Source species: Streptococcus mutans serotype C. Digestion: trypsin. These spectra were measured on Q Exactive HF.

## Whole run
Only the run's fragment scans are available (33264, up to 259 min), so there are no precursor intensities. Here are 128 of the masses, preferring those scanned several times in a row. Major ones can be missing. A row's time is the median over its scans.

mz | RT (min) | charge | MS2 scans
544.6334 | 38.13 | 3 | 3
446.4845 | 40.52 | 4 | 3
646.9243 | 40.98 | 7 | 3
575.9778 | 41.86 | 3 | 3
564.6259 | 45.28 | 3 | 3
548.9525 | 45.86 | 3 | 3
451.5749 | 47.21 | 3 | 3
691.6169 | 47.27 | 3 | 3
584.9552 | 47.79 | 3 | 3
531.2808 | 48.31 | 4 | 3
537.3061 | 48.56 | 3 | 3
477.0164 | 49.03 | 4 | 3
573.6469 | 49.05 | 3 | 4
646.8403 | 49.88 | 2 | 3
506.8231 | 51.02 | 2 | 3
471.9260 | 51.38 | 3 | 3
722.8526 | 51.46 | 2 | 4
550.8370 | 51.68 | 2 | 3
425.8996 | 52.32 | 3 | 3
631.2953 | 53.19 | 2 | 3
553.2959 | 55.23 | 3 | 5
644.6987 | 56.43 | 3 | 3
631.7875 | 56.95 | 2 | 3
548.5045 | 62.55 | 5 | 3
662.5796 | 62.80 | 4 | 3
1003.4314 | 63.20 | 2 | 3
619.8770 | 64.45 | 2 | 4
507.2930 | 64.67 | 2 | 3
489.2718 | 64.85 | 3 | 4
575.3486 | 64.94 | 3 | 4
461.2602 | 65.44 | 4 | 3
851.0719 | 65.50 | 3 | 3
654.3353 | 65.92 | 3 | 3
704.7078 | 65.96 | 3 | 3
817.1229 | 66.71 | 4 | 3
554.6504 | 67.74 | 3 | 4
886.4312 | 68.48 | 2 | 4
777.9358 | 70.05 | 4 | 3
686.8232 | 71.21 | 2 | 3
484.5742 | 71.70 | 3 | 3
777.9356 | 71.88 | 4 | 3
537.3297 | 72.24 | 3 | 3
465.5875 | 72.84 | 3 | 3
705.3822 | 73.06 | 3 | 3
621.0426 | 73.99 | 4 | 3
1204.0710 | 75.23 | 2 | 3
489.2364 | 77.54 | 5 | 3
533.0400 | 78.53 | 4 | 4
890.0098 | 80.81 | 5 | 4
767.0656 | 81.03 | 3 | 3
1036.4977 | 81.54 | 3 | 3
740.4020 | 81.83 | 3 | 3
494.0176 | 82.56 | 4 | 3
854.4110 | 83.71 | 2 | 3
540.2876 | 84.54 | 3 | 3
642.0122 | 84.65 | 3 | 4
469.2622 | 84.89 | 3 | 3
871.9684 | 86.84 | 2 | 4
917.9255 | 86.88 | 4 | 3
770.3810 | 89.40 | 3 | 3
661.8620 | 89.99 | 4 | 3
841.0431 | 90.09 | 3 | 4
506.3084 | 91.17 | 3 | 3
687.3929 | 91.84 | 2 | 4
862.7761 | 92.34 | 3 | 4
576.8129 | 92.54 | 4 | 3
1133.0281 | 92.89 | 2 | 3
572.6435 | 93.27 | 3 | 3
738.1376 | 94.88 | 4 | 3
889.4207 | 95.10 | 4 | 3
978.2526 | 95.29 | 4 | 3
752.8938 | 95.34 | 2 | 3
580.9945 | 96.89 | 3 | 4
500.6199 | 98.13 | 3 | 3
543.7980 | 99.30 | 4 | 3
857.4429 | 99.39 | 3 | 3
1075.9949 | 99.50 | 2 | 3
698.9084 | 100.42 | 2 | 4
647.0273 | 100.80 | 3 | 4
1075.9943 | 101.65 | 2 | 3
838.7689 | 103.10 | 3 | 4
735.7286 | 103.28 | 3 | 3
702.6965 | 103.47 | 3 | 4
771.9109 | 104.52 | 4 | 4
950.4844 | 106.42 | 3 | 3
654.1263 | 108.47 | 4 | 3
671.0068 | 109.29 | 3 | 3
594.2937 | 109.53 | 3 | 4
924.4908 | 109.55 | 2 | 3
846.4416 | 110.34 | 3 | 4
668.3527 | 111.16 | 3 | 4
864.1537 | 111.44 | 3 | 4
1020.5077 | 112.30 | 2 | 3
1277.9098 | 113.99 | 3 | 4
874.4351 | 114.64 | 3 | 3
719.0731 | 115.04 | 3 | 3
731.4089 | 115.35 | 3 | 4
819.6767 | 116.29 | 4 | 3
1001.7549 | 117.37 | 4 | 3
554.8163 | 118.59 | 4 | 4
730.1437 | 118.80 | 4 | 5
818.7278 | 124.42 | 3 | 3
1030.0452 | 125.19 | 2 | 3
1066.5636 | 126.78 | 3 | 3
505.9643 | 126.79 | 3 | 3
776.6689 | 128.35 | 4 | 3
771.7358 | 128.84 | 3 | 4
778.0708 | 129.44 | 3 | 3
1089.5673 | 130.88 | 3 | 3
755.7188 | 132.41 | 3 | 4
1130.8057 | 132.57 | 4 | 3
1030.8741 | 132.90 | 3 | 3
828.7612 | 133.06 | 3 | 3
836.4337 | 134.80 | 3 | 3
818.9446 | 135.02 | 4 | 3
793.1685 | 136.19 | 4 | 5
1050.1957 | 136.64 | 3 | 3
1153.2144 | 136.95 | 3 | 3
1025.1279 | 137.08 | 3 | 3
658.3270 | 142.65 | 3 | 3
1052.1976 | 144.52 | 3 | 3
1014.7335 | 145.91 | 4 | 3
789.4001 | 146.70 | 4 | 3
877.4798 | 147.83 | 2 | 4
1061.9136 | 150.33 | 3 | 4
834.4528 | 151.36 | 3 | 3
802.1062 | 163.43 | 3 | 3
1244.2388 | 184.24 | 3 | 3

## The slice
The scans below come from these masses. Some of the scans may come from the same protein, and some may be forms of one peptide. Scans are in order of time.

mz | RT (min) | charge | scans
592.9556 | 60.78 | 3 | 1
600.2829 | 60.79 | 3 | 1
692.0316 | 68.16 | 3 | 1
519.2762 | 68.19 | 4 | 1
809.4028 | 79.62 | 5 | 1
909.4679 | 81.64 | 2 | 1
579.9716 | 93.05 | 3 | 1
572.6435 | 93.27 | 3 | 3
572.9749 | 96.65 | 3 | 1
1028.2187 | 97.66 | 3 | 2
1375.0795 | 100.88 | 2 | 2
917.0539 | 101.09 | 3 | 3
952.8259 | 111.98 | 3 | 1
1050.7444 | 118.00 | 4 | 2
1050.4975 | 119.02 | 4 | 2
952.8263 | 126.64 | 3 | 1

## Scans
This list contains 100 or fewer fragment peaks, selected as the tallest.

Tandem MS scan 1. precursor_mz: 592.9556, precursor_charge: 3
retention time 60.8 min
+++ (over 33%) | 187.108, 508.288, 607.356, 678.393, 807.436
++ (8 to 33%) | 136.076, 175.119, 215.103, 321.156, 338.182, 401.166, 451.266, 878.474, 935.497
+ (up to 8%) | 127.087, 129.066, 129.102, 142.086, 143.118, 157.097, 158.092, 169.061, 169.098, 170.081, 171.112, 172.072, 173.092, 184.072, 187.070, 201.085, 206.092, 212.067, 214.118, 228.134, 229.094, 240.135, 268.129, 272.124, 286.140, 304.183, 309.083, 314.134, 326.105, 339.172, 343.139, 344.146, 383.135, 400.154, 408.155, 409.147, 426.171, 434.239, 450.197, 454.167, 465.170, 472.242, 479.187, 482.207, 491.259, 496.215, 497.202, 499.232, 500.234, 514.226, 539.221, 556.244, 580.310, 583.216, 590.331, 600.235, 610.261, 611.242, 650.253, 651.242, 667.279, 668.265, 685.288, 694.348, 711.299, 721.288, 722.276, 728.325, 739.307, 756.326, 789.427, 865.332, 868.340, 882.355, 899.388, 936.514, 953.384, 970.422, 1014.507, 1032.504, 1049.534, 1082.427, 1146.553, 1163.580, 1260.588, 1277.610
Leading candidate: DVEGVNNNGAEAVGLYR [high]
Peak annotations: 175.119 = y1, 338.182 = y2, 451.266 = y3, 508.288 = y4, 607.356 = y5, 304.183 = y5++, 678.393 = y6, 807.436 = y7, 878.474 = y8, 935.497 = y9, 1049.534 = y10, 1163.580 = y11, 215.103 = b2, 344.146 = b3, 401.166 = b4, 500.234 = b5, 728.325 = b7, 899.388 = b9, 970.422 = b10, 158.092 = y1-NH3, 321.156 = y2-NH3, 434.239 = y3-NH3, 491.259 = y4-NH3, 590.331 = y5-NH3, 789.427 = y7-H2O, 1032.504 = y10-NH3, 1146.553 = y11-NH3, 1260.588 = y12-NH3, 711.299 = b7-NH3, 882.355 = b9-NH3, 187.108 = a2, 472.242 = a5, 129.066 = internal GA, 129.102 = internal GV-CO, 143.118 = internal AV-CO, 157.097 = internal GV, 169.061 = internal EG-H2O, 171.112 = internal AV, 172.072 = internal NG, 173.092 = internal AE-CO, 187.070 = internal EG, 201.085 = internal AE, 214.118 = internal VN, 228.134 = internal AVG, 229.094 = internal NN, 268.129 = internal VEG-H2O, 272.124 = internal AEA, 286.140 = internal VEG, 343.139 = internal NNN, 400.154 = internal NNNG, 136.076 = imm(Y)

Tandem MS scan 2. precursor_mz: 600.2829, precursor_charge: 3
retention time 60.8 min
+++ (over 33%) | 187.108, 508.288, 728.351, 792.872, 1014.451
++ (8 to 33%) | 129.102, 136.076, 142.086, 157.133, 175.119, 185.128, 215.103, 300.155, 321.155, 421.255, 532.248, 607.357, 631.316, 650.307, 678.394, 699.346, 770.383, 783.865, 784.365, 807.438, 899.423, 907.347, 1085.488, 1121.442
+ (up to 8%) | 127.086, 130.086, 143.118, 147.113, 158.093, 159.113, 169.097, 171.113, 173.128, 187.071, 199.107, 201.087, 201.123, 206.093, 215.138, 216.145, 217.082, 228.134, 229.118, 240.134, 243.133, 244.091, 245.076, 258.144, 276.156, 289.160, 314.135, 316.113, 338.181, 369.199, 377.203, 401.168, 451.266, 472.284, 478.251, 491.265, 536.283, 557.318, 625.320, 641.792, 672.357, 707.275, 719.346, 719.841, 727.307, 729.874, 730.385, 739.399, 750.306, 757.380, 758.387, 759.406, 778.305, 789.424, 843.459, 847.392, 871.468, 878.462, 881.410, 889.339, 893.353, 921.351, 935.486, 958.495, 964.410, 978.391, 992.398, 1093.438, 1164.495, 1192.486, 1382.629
Leading candidate: not identified

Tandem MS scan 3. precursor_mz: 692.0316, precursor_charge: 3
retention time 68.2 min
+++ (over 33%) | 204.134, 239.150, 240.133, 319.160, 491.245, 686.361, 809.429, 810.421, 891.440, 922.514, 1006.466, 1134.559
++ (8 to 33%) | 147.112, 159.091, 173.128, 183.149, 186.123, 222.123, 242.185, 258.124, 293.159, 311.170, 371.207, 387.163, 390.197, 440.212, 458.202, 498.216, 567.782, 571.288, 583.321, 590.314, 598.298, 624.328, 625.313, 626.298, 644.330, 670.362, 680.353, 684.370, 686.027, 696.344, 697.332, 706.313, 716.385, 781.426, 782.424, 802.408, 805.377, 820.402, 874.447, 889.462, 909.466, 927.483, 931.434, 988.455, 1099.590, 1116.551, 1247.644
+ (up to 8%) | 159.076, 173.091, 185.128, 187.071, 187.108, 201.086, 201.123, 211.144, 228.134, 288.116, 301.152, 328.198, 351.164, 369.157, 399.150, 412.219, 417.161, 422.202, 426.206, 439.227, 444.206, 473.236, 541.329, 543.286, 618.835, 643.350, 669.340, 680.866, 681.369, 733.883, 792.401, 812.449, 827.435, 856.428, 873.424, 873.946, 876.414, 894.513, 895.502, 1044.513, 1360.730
Leading candidate: QKAEWALLKDAETVTADGK [high]
Peak annotations: 147.112 = y1, 204.134 = y2, 319.160 = y3, 390.197 = y4, 491.245 = y5, 590.314 = y6, 820.402 = y8, 891.440 = y9, 1006.466 = y10, 1134.559 = y11, 567.782 = y11++, 1247.644 = y12, 624.328 = y12++, 1360.730 = y13, 680.866 = y13++, 716.385 = y14++, 809.429 = y15++, 873.946 = y16++, 909.466 = y17++, 328.198 = b3, 827.435 = b7, 186.123 = y2-H2O, 187.108 = y2-NH3, 301.152 = y3-H2O, 473.236 = y5-H2O, 873.424 = y9-H2O, 988.455 = y10-H2O, 1116.551 = y11-H2O, 239.150 = b2-H2O, 240.133 = b2-NH3, 311.170 = b3-NH3, 439.227 = b4-H2O, 440.212 = b4-NH3, 625.313 = b5-H2O, 626.298 = b5-NH3, 696.344 = b6-H2O, 697.332 = b6-NH3, 922.514 = b8-H2O, 583.321 = b10-H2O++, 618.835 = b11-H2O++, 733.883 = b13-H2O++, 686.027 = precursor-H2O+++, 686.361 = precursor-NH3+++, 159.076 = internal DA-CO, 173.091 = internal TA, 173.128 = internal TV-CO, 185.128 = internal AL, 187.071 = internal DA, 201.086 = internal AE, 201.123 = internal TV, 242.185 = internal LK, 258.124 = internal WA, 288.116 = internal TAD, 369.157 = internal AEW-H2O, 371.207 = internal WAL, 387.163 = internal AEW, 417.161 = internal DAET, 444.206 = internal KDAE, 458.202 = internal AEWA, 159.091 = imm(W), 681.369 = y13++ iso1, 874.447 = y16++ iso1

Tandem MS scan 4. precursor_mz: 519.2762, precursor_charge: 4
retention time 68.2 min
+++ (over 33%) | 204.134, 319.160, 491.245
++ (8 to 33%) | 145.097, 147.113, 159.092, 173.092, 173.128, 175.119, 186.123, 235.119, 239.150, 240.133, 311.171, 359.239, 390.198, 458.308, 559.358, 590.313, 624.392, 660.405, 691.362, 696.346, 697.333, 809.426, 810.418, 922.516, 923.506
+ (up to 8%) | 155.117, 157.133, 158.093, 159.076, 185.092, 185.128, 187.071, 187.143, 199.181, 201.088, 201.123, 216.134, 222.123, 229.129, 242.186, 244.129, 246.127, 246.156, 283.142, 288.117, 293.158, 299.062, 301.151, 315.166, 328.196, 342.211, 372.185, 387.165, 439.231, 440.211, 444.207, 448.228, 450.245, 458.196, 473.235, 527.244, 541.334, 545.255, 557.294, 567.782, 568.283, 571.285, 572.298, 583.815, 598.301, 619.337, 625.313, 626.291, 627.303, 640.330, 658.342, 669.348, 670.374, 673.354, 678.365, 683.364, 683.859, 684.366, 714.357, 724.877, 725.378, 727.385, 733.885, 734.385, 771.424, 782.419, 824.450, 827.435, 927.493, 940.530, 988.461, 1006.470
Same neutral mass as scan 3, in a different charge state and at about the same time. The peaks in common include scan 3's y2, y3, y4, y5, y6, y10, y11++ and y15++.
Leading candidate: QKAEWALLKDAETVTADGK [high]
Peak annotations: 147.113 = y1, 204.134 = y2, 319.160 = y3, 390.198 = y4, 491.245 = y5, 246.127 = y5++, 590.313 = y6, 691.362 = y7, 1006.470 = y10, 567.782 = y11++, 809.426 = y15++, 328.196 = b3, 714.357 = b6, 827.435 = b7, 940.530 = b8, 186.123 = y2-H2O, 301.151 = y3-H2O, 372.185 = y4-H2O, 473.235 = y5-H2O, 572.298 = y6-H2O, 673.354 = y7-H2O, 988.461 = y10-H2O, 239.150 = b2-H2O, 240.133 = b2-NH3, 311.171 = b3-NH3, 439.231 = b4-H2O, 440.211 = b4-NH3, 625.313 = b5-H2O, 626.291 = b5-NH3, 696.346 = b6-H2O, 697.333 = b6-NH3, 810.418 = b7-NH3, 922.516 = b8-H2O, 923.506 = b8-NH3, 583.815 = b10-NH3++, 619.337 = b11-NH3++, 683.364 = b12-H2O++, 683.859 = b12-NH3++, 733.885 = b13-H2O++, 145.097 = internal TA-CO, 157.133 = internal AL-CO, 159.076 = internal DA-CO, 173.092 = internal TA, 173.128 = internal TV-CO, 185.128 = internal AL, 187.071 = internal DA, 201.088 = internal AE, 201.123 = internal TV, 242.186 = internal LK, 244.129 = internal KD, 288.117 = internal TAD, 315.166 = internal KDA, 387.165 = internal AEW, 444.207 = internal KDAE, 159.092 = imm(W), 568.283 = y11++ iso1, 684.366 = b12-NH3++ iso1, 734.385 = b13-H2O++ iso1
Apparently also in the isolation window: SKPHVNIGTIGHVDHGKTTLTAAITTVLAR, 6+, precursor 518.96. Ions: 175.119 = y1, 216.134 = b2, 246.156 = y2, 359.239 = y3, 450.245 = b4, 458.308 = y4, 559.358 = y5, 660.405 = y6

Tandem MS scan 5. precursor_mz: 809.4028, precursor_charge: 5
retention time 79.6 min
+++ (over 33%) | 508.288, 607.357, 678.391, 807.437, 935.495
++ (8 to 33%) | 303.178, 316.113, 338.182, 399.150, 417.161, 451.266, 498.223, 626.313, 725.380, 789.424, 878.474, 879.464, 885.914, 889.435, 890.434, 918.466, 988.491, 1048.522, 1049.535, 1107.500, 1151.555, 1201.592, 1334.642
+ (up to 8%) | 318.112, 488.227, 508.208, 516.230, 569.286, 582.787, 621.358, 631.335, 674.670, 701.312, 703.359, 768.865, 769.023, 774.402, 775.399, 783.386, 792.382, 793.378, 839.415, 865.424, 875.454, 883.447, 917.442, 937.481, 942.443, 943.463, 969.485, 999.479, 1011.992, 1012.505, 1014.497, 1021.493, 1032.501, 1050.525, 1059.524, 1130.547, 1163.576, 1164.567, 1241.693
Relative to scan 1, this peptide measures about 2266.13 Da heavier. Shared peaks include that scan's y4, y5, y6, y7, y8, y9, y10 and y11.
Leading candidate: DAETVTADGKHFELAANIGTPKDVEGVNNNGAEAVGLYR [fairly high]
Peak annotations: 338.182 = y2, 451.266 = y3, 508.288 = y4, 607.357 = y5, 678.391 = y6, 807.437 = y7, 878.474 = y8, 935.495 = y9, 1049.535 = y10, 1163.576 = y11, 316.113 = b3, 417.161 = b4, 516.230 = b5, 701.312 = b13++, 793.378 = b15++, 885.914 = b17++, 1021.493 = b20++, 789.424 = y7-H2O, 918.466 = y9-NH3, 1032.501 = y10-NH3, 399.150 = b4-H2O, 498.223 = b5-H2O, 1107.500 = b11-H2O, 626.313 = internal PKDVEG

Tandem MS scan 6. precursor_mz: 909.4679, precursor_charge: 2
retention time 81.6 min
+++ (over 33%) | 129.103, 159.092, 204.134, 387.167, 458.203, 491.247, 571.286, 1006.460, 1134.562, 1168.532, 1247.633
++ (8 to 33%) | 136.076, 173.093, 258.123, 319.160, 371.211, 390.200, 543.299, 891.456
Relative to scan 3, this peptide measures about 256.15 Da lighter. Recurring here: scan 3's y2, y3, y4, y5, y9, y10, y11 and y12. Shifted by that mass: that scan's b7 to 571.286 (b5 here).
Leading candidate: AEWALLKDAETVTADGK [high]
Peak annotations: 204.134 = y2, 319.160 = y3, 390.200 = y4, 491.247 = y5, 891.456 = y9, 1006.460 = y10, 1134.562 = y11, 1247.633 = y12, 387.167 = b3, 458.203 = b4, 571.286 = b5, 129.103 = y1-H2O, 173.093 = a2, 258.123 = internal WA, 159.092 = imm(W)

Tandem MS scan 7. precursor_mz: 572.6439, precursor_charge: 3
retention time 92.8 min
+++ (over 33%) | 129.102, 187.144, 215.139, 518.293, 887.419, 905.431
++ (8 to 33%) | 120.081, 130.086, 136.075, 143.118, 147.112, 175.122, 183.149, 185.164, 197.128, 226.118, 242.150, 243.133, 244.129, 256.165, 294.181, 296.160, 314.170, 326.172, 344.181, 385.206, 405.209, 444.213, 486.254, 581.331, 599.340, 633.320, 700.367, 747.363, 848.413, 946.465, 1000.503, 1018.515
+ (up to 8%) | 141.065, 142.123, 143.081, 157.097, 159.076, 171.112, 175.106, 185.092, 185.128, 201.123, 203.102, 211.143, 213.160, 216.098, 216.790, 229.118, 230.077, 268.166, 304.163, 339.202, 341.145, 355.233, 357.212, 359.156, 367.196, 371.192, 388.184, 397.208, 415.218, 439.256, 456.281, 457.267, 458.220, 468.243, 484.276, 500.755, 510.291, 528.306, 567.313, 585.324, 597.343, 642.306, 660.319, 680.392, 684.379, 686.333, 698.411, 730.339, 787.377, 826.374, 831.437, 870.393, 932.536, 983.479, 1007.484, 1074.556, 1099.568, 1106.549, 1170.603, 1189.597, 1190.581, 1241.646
Leading candidate: TLEIAAVLGTNDITER [high]
Peak annotations: 175.122 = y1, 304.163 = y2, 405.209 = y3, 518.293 = y4, 633.320 = y5, 747.363 = y6, 848.413 = y7, 905.431 = y8, 1018.515 = y9, 215.139 = b2, 344.181 = b3, 457.267 = b4, 528.306 = b5, 599.340 = b6, 698.411 = b7, 388.184 = y3-NH3, 730.339 = y6-NH3, 887.419 = y8-H2O, 444.213 = y8-H2O++, 1000.503 = y9-H2O, 500.755 = y9-H2O++, 1099.568 = y10-H2O, 1170.603 = y11-H2O, 1241.646 = y12-H2O, 197.128 = b2-H2O, 326.172 = b3-H2O, 439.256 = b4-H2O, 510.291 = b5-H2O, 581.331 = b6-H2O, 680.392 = b7-H2O, 187.144 = a2, 141.065 = internal GT-H2O, 143.081 = internal AA, 143.118 = internal AV-CO, 159.076 = internal GT, 171.112 = internal AV, 185.128 = internal IA, 185.164 = internal VL-CO, 201.123 = internal DI-CO, 213.160 = internal VL, 216.098 = internal TN, 229.118 = internal DI, 230.077 = internal ND, 242.150 = internal AAV, 243.133 = internal LE, 256.165 = internal IAA, 296.160 = internal EIA-H2O, 314.170 = internal EIA, 355.233 = internal IAAV, 385.206 = internal EIAA

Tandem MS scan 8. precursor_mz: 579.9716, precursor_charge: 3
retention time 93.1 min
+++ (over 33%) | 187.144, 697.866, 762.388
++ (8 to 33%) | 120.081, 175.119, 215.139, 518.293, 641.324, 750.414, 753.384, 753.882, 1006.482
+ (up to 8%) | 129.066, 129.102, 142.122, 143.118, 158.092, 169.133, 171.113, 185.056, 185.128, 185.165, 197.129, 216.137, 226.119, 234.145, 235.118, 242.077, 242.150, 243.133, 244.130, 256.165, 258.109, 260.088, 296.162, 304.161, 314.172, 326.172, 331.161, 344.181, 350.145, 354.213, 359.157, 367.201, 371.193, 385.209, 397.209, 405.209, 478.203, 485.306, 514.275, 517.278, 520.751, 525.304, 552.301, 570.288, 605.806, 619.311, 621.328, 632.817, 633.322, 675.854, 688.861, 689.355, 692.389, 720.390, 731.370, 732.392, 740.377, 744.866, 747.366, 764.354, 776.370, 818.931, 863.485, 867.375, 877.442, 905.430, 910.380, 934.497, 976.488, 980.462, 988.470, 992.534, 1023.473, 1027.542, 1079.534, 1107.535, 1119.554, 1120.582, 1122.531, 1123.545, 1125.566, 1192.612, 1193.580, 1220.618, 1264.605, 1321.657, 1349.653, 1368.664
Leading candidate: none found

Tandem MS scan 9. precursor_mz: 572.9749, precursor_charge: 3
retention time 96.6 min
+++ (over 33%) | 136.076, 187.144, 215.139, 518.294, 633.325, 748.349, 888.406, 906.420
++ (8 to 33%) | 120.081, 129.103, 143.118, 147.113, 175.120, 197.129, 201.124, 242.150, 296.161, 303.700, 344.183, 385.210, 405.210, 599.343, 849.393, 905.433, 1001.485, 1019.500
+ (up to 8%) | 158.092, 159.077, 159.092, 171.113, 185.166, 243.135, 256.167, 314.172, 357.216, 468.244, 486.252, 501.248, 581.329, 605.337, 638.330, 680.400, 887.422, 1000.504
Against scan 7, the neutral mass is about 0.99 Da heavier. Recurring here: that scan's b2, b3, b6, y1, y3, y4 and y5. Moved by the same mass: that scan's y6 to 748.349, y7 to 849.393, y8 to 906.420, y9 to 1019.500.
Leading candidate: TLEIAAVLGTN(deam)DITER [high]
Peak annotations: 175.120 = y1, 405.210 = y3, 518.294 = y4, 633.325 = y5, 748.349 = y6, 849.393 = y7, 906.420 = y8, 1019.500 = y9, 215.139 = b2, 344.183 = b3, 599.343 = b6, 158.092 = y1-NH3, 888.406 = y8-H2O, 1001.485 = y9-H2O, 501.248 = y9-H2O++, 197.129 = b2-H2O, 581.329 = b6-H2O, 680.400 = b7-H2O, 187.144 = a2, 143.118 = internal AV-CO, 159.077 = internal GT, 171.113 = internal AV, 242.150 = internal AAV, 243.135 = internal LE, 256.167 = internal IAA, 296.161 = internal EIA-H2O, 314.172 = internal EIA, 385.210 = internal EIAA

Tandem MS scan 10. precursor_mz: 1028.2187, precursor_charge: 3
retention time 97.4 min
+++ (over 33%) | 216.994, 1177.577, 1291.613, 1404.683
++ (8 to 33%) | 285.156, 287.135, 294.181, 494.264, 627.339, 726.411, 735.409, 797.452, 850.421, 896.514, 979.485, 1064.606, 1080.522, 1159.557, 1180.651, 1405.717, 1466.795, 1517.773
Leading candidate: VKNGDIVAVNGITGQVIINPTEDQIAEFK [high]
Peak annotations: 294.181 = y2, 494.264 = y4, 735.409 = y6, 850.421 = y7, 979.485 = y8, 1080.522 = y9, 1177.577 = y10, 1291.613 = y11, 1404.683 = y12, 1517.773 = y13, 627.339 = b6, 726.411 = b7, 797.452 = b8, 896.514 = b9, 1180.651 = b12, 1466.795 = b15, 1159.557 = y10-H2O, 285.156 = internal AVN, 287.135 = internal TGQ

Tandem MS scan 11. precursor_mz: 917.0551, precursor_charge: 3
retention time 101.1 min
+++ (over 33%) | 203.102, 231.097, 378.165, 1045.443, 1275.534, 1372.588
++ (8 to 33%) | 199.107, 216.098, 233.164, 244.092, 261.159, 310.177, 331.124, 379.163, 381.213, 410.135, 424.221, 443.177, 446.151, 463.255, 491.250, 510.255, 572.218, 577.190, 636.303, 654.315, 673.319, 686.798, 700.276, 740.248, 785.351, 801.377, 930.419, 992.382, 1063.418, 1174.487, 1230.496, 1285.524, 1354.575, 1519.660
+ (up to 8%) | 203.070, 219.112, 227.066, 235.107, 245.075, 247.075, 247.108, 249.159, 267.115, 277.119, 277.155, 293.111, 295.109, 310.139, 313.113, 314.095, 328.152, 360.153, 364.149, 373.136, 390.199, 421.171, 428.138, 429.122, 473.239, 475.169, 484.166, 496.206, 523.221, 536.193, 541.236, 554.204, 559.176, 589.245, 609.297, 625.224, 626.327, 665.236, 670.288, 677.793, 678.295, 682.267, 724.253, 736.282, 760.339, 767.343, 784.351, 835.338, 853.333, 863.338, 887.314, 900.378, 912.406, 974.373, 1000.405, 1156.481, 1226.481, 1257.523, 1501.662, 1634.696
Leading candidate: TEFLYMDSQDFPTEDEQYEAYK [high]
Peak annotations: 310.177 = y2, 381.213 = y3, 510.255 = y4, 673.319 = y5, 801.377 = y6, 930.419 = y7, 1045.443 = y8, 523.221 = y8++, 1174.487 = y9, 1275.534 = y10, 1372.588 = y11, 686.798 = y11++, 1519.660 = y12, 760.339 = y12++, 1634.696 = y13, 231.097 = b2, 378.165 = b3, 491.250 = b4, 654.315 = b5, 785.351 = b6, 900.378 = b7, 1230.496 = b10, 784.351 = y6-NH3, 912.406 = y7-H2O, 1156.481 = y9-H2O, 1257.523 = y10-H2O, 1354.575 = y11-H2O, 677.793 = y11-H2O++, 360.153 = b3-H2O, 473.239 = b4-H2O, 636.303 = b5-H2O, 767.343 = b6-H2O, 203.102 = a2, 463.255 = a4, 199.107 = internal PT, 216.098 = internal SQ, 227.066 = internal ED-H2O, 233.164 = internal FL-CO, 235.107 = internal AY, 244.092 = internal QD, 245.075 = internal ED, 247.075 = internal MD, 249.159 = internal LY-CO, 261.159 = internal FL, 267.115 = internal YM-CO, 277.119 = internal EF, 277.155 = internal LY, 293.111 = internal YE, 295.109 = internal YM, 310.139 = internal PTE-H2O, 313.113 = internal DSQ-H2O, 328.152 = internal PTE, 331.124 = internal DSQ, 364.149 = internal YEA, 373.136 = internal DEQ, 390.199 = internal EFL, 410.135 = internal YMD, 421.171 = internal EQY, 424.221 = internal FLY, 443.177 = internal PTED, 446.151 = internal DSQD, 475.169 = internal TEDE, 572.218 = internal PTEDE, 700.276 = internal PTEDEQ, 678.295 = y11-H2O++ iso1

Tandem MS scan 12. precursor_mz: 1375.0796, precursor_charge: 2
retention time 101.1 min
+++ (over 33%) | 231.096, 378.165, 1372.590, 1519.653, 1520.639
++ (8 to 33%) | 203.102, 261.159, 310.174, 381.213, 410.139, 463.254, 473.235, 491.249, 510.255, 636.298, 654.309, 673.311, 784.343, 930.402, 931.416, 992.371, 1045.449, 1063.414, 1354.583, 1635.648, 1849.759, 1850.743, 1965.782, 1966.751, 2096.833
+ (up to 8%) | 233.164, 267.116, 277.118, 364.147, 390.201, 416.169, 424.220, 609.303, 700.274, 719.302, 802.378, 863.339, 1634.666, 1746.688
Same neutral mass as scan 11, in a different charge state and at about the same time. Shared peaks include scan 11's y3, y4, y5, y7, y8, y11, y12 and y13.
Leading candidate: TEFLYMDSQDFPTEDEQYEAYK [high]
Peak annotations: 310.174 = y2, 381.213 = y3, 510.255 = y4, 673.311 = y5, 930.402 = y7, 1045.449 = y8, 1372.590 = y11, 1519.653 = y12, 1634.666 = y13, 1849.759 = y15, 231.096 = b2, 378.165 = b3, 491.249 = b4, 654.309 = b5, 784.343 = y6-NH3, 1354.583 = y11-H2O, 473.235 = b4-H2O, 636.298 = b5-H2O, 203.102 = a2, 463.254 = a4, 233.164 = internal FL-CO, 261.159 = internal FL, 277.118 = internal EF, 364.147 = internal YEA, 390.201 = internal EFL, 410.139 = internal YMD, 424.220 = internal FLY, 700.274 = internal PTEDEQ

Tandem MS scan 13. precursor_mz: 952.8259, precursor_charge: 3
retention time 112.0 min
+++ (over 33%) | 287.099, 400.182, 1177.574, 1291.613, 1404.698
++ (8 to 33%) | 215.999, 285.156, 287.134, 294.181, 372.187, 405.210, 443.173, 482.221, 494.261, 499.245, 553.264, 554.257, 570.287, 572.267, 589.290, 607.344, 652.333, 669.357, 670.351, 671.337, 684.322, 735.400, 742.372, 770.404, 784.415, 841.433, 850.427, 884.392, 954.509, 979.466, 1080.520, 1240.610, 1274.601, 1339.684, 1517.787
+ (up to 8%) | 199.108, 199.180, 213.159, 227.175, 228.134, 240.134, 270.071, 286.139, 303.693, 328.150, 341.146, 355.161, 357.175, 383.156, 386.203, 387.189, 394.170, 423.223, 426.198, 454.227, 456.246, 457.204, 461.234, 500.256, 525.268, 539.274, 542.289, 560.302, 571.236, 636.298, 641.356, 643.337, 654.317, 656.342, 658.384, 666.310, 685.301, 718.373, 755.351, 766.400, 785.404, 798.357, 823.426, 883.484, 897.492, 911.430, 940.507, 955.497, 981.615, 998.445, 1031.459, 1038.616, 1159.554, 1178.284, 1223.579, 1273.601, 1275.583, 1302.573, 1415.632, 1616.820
Relative to scan 10, the neutral mass is about 226.18 Da lighter. Recurring here: scan 10's y6, y7, y8, y9, y10, y11, y12 and y13. Shifted by that mass: scan 10's b15 to 1240.610 (b13 here).
Leading candidate: NGDIVAVN(deam)GITGQVIINPTEDQIAEFK [fairly high] / NGDIVAVNGITGQ(deam)VIINPTEDQIAEFK [very low]
Peak annotations for the leading candidate: 294.181 = y2, 423.223 = y3, 494.261 = y4, 607.344 = y5, 735.400 = y6, 850.427 = y7, 979.466 = y8, 1080.520 = y9, 1177.574 = y10, 589.290 = y10++, 1291.613 = y11, 1404.698 = y12, 1517.787 = y13, 287.099 = b3, 400.182 = b4, 499.245 = b5, 570.287 = b6, 669.357 = b7, 1240.610 = b13, 1339.684 = b14, 405.210 = y3-H2O, 718.373 = y6-NH3, 1159.554 = y10-H2O, 1273.601 = y11-H2O, 270.071 = b3-NH3, 383.156 = b4-NH3, 482.221 = b5-NH3, 553.264 = b6-NH3, 652.333 = b7-NH3, 1223.579 = b13-NH3, 372.187 = a4, 542.289 = a6, 641.356 = a7, 199.108 = internal PT, 199.180 = internal II-CO, 213.159 = internal IV, 227.175 = internal II, 228.134 = internal QV, 285.156 = internal GQV, 286.139 = internal GDI, 287.134 = internal TGQ, 328.150 = internal PTE, 357.175 = internal DQI, 386.203 = internal TGQV, 387.189 = internal N(deam)GIT, 571.236 = internal PTEDQ, 684.322 = internal PTEDQI

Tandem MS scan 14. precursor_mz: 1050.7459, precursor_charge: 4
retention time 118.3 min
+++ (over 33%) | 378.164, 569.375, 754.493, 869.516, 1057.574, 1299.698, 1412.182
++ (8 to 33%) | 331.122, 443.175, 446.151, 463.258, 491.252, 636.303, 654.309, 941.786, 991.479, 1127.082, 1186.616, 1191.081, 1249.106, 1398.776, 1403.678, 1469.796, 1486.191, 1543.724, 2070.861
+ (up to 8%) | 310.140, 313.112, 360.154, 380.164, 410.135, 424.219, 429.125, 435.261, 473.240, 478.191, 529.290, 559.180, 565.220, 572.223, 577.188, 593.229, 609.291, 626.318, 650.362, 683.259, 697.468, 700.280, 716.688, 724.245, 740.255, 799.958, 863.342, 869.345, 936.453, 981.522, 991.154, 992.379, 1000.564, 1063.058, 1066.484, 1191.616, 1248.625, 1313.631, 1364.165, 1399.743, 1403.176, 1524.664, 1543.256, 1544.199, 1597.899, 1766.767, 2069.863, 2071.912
Compared with scan 12, the neutral mass is about 1450.81 Da heavier. The peaks in common include scan 12's b3, b4 and b5.
Leading candidate: TEFLYMDSQDFPTEDEQYEAYKAVLEGMN(deam)GKPVVVR [fairly high]
Peak annotations: 569.375 = y5, 697.468 = y6, 754.493 = y7, 869.516 = y8, 435.261 = y8++, 1000.564 = y9, 1057.574 = y10, 529.290 = y10++, 1186.616 = y11, 1299.698 = y12, 650.362 = y12++, 1398.776 = y13, 1469.796 = y14, 1597.899 = y15, 1248.625 = y22++, 1412.182 = y25++, 941.786 = y25+++, 1543.256 = y27++, 378.164 = b3, 491.252 = b4, 654.309 = b5, 1403.176 = y25-H2O++, 1403.678 = y25-NH3++, 360.154 = b3-H2O, 473.240 = b4-H2O, 636.303 = b5-H2O, 626.318 = a5, 313.112 = internal DSQ-H2O, 331.122 = internal DSQ, 410.135 = internal YMD, 424.219 = internal FLY, 443.175 = internal PTED, 446.151 = internal DSQD, 478.191 = internal SQDF, 700.280 = internal PTEDEQ

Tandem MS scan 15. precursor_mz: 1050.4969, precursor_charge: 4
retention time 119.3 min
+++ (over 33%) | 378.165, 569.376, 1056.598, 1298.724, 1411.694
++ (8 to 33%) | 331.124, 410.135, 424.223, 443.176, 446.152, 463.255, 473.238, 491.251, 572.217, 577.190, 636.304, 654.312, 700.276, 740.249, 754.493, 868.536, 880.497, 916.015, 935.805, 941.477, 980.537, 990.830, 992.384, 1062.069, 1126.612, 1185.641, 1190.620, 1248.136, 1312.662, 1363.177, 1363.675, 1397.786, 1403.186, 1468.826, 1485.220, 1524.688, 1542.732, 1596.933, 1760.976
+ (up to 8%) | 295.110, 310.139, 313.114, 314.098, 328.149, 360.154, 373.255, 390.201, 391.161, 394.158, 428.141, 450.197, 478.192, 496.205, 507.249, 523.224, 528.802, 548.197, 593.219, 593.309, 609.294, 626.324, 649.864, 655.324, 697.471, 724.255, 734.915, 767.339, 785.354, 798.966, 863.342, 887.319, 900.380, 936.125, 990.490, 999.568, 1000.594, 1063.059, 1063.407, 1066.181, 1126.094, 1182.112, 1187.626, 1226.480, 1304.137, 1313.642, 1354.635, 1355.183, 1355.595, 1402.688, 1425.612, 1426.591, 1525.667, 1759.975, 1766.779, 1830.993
Compared with scan 14, the neutral mass is about 1.00 Da lighter. The peaks in common include scan 14's b3, b4, b5, y5, y6 and y7. Moved by the same mass, divided by the ion's charge: that scan's y8 to 868.536, y9 to 999.568, y10 to 1056.598, y10++ to 528.802, y11 to 1185.641.
Leading candidate: TEFLYMDSQDFPTEDEQYEAYKAVLEGMNGKPVVVR [high]
Peak annotations: 373.255 = y3, 569.376 = y5, 697.471 = y6, 754.493 = y7, 868.536 = y8, 999.568 = y9, 1056.598 = y10, 528.802 = y10++, 1185.641 = y11, 1298.724 = y12, 649.864 = y12++, 1397.786 = y13, 1468.826 = y14, 734.915 = y14++, 1596.933 = y15, 798.966 = y15++, 1759.975 = y16, 880.497 = y16++, 916.015 = y17++, 980.537 = y18++, 1062.069 = y19++, 1126.094 = y20++, 1190.620 = y21++, 1248.136 = y22++, 1312.662 = y23++, 1363.177 = y24++, 1411.694 = y25++, 941.477 = y25+++, 990.490 = y26+++, 378.165 = b3, 491.251 = b4, 654.312 = b5, 785.354 = b6, 900.380 = b7, 1182.112 = y21-NH3++, 1304.137 = y23-NH3++, 1402.688 = y25-H2O++, 1403.186 = y25-NH3++, 360.154 = b3-H2O, 473.238 = b4-H2O, 636.304 = b5-H2O, 767.339 = b6-H2O, 463.255 = a4, 295.110 = internal YM, 310.139 = internal PTE-H2O, 313.114 = internal DSQ-H2O, 328.149 = internal PTE, 331.124 = internal DSQ, 390.201 = internal EFL, 391.161 = internal QDF, 410.135 = internal YMD, 424.223 = internal FLY, 443.176 = internal PTED, 446.152 = internal DSQD, 478.192 = internal SQDF, 523.224 = internal LYMD, 572.217 = internal PTEDE, 700.276 = internal PTEDEQ, 990.830 = y26+++ iso1, 1363.675 = y24++ iso1, 1760.976 = y16 iso1

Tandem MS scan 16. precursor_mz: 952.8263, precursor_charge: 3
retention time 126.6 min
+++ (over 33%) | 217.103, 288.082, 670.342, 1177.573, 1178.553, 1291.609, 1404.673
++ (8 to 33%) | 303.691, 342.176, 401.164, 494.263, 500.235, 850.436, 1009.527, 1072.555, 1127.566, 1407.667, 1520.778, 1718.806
The same precursor as scan 13, but 15 min later. A modification may sit on another residue here, which would move the fragments between the two sites. The peaks in common include scan 13's y4, y7, y10, y11 and y12.
Leading candidate: N(deam)GDIVAVNGITGQVIINPTEDQIAEFK [fairly high]
Peak annotations: 494.263 = y4, 850.436 = y7, 1177.573 = y10, 1291.609 = y11, 1404.673 = y12, 288.082 = b3, 401.164 = b4, 500.235 = b5, 670.342 = b7, 342.176 = internal AVNG

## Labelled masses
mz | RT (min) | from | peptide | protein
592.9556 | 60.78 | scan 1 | DVEGVNNNGAEAVGLYR | ptsI
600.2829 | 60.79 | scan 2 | no label | -
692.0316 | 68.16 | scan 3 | QKAEWALLKDAETVTADGK | ptsI
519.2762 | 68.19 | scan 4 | QKAEWALLKDAETVTADGK | ptsI
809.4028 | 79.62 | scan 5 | DAETVTADGKHFELAANIGTPKDVEGVNNNGAEAVGLYR | ptsI
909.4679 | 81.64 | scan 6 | AEWALLKDAETVTADGK | ptsI
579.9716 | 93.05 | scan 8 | no label | -
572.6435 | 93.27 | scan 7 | TLEIAAVLGTNDITER | ptsI
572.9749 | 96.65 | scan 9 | TLEIAAVLGTN(deam)DITER | ptsI
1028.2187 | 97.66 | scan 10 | VKNGDIVAVNGITGQVIINPTEDQIAEFK | ptsI
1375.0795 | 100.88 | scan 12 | TEFLYMDSQDFPTEDEQYEAYK | ptsI
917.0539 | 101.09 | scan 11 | TEFLYMDSQDFPTEDEQYEAYK | ptsI
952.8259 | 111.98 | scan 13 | NGDIVAVN(deam)GITGQVIINPTEDQIAEFK (site uncertain) | ptsI
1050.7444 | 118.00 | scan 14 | TEFLYMDSQDFPTEDEQYEAYKAVLEGMN(deam)GKPVVVR | ptsI
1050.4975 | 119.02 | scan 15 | TEFLYMDSQDFPTEDEQYEAYKAVLEGMNGKPVVVR | ptsI
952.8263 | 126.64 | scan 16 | N(deam)GDIVAVNGITGQVIINPTEDQIAEFK | ptsI

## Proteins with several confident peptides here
- Scans 1, 3, 4, 5, 6, 7, 9, 10, 11, 12, 13, 14, 15 and 16: 9 peptides of Phosphoenolpyruvate-protein phosphotransferase (ptsI, P45595). These scans cover residues 198-242 and 251-334 of its 577 residues.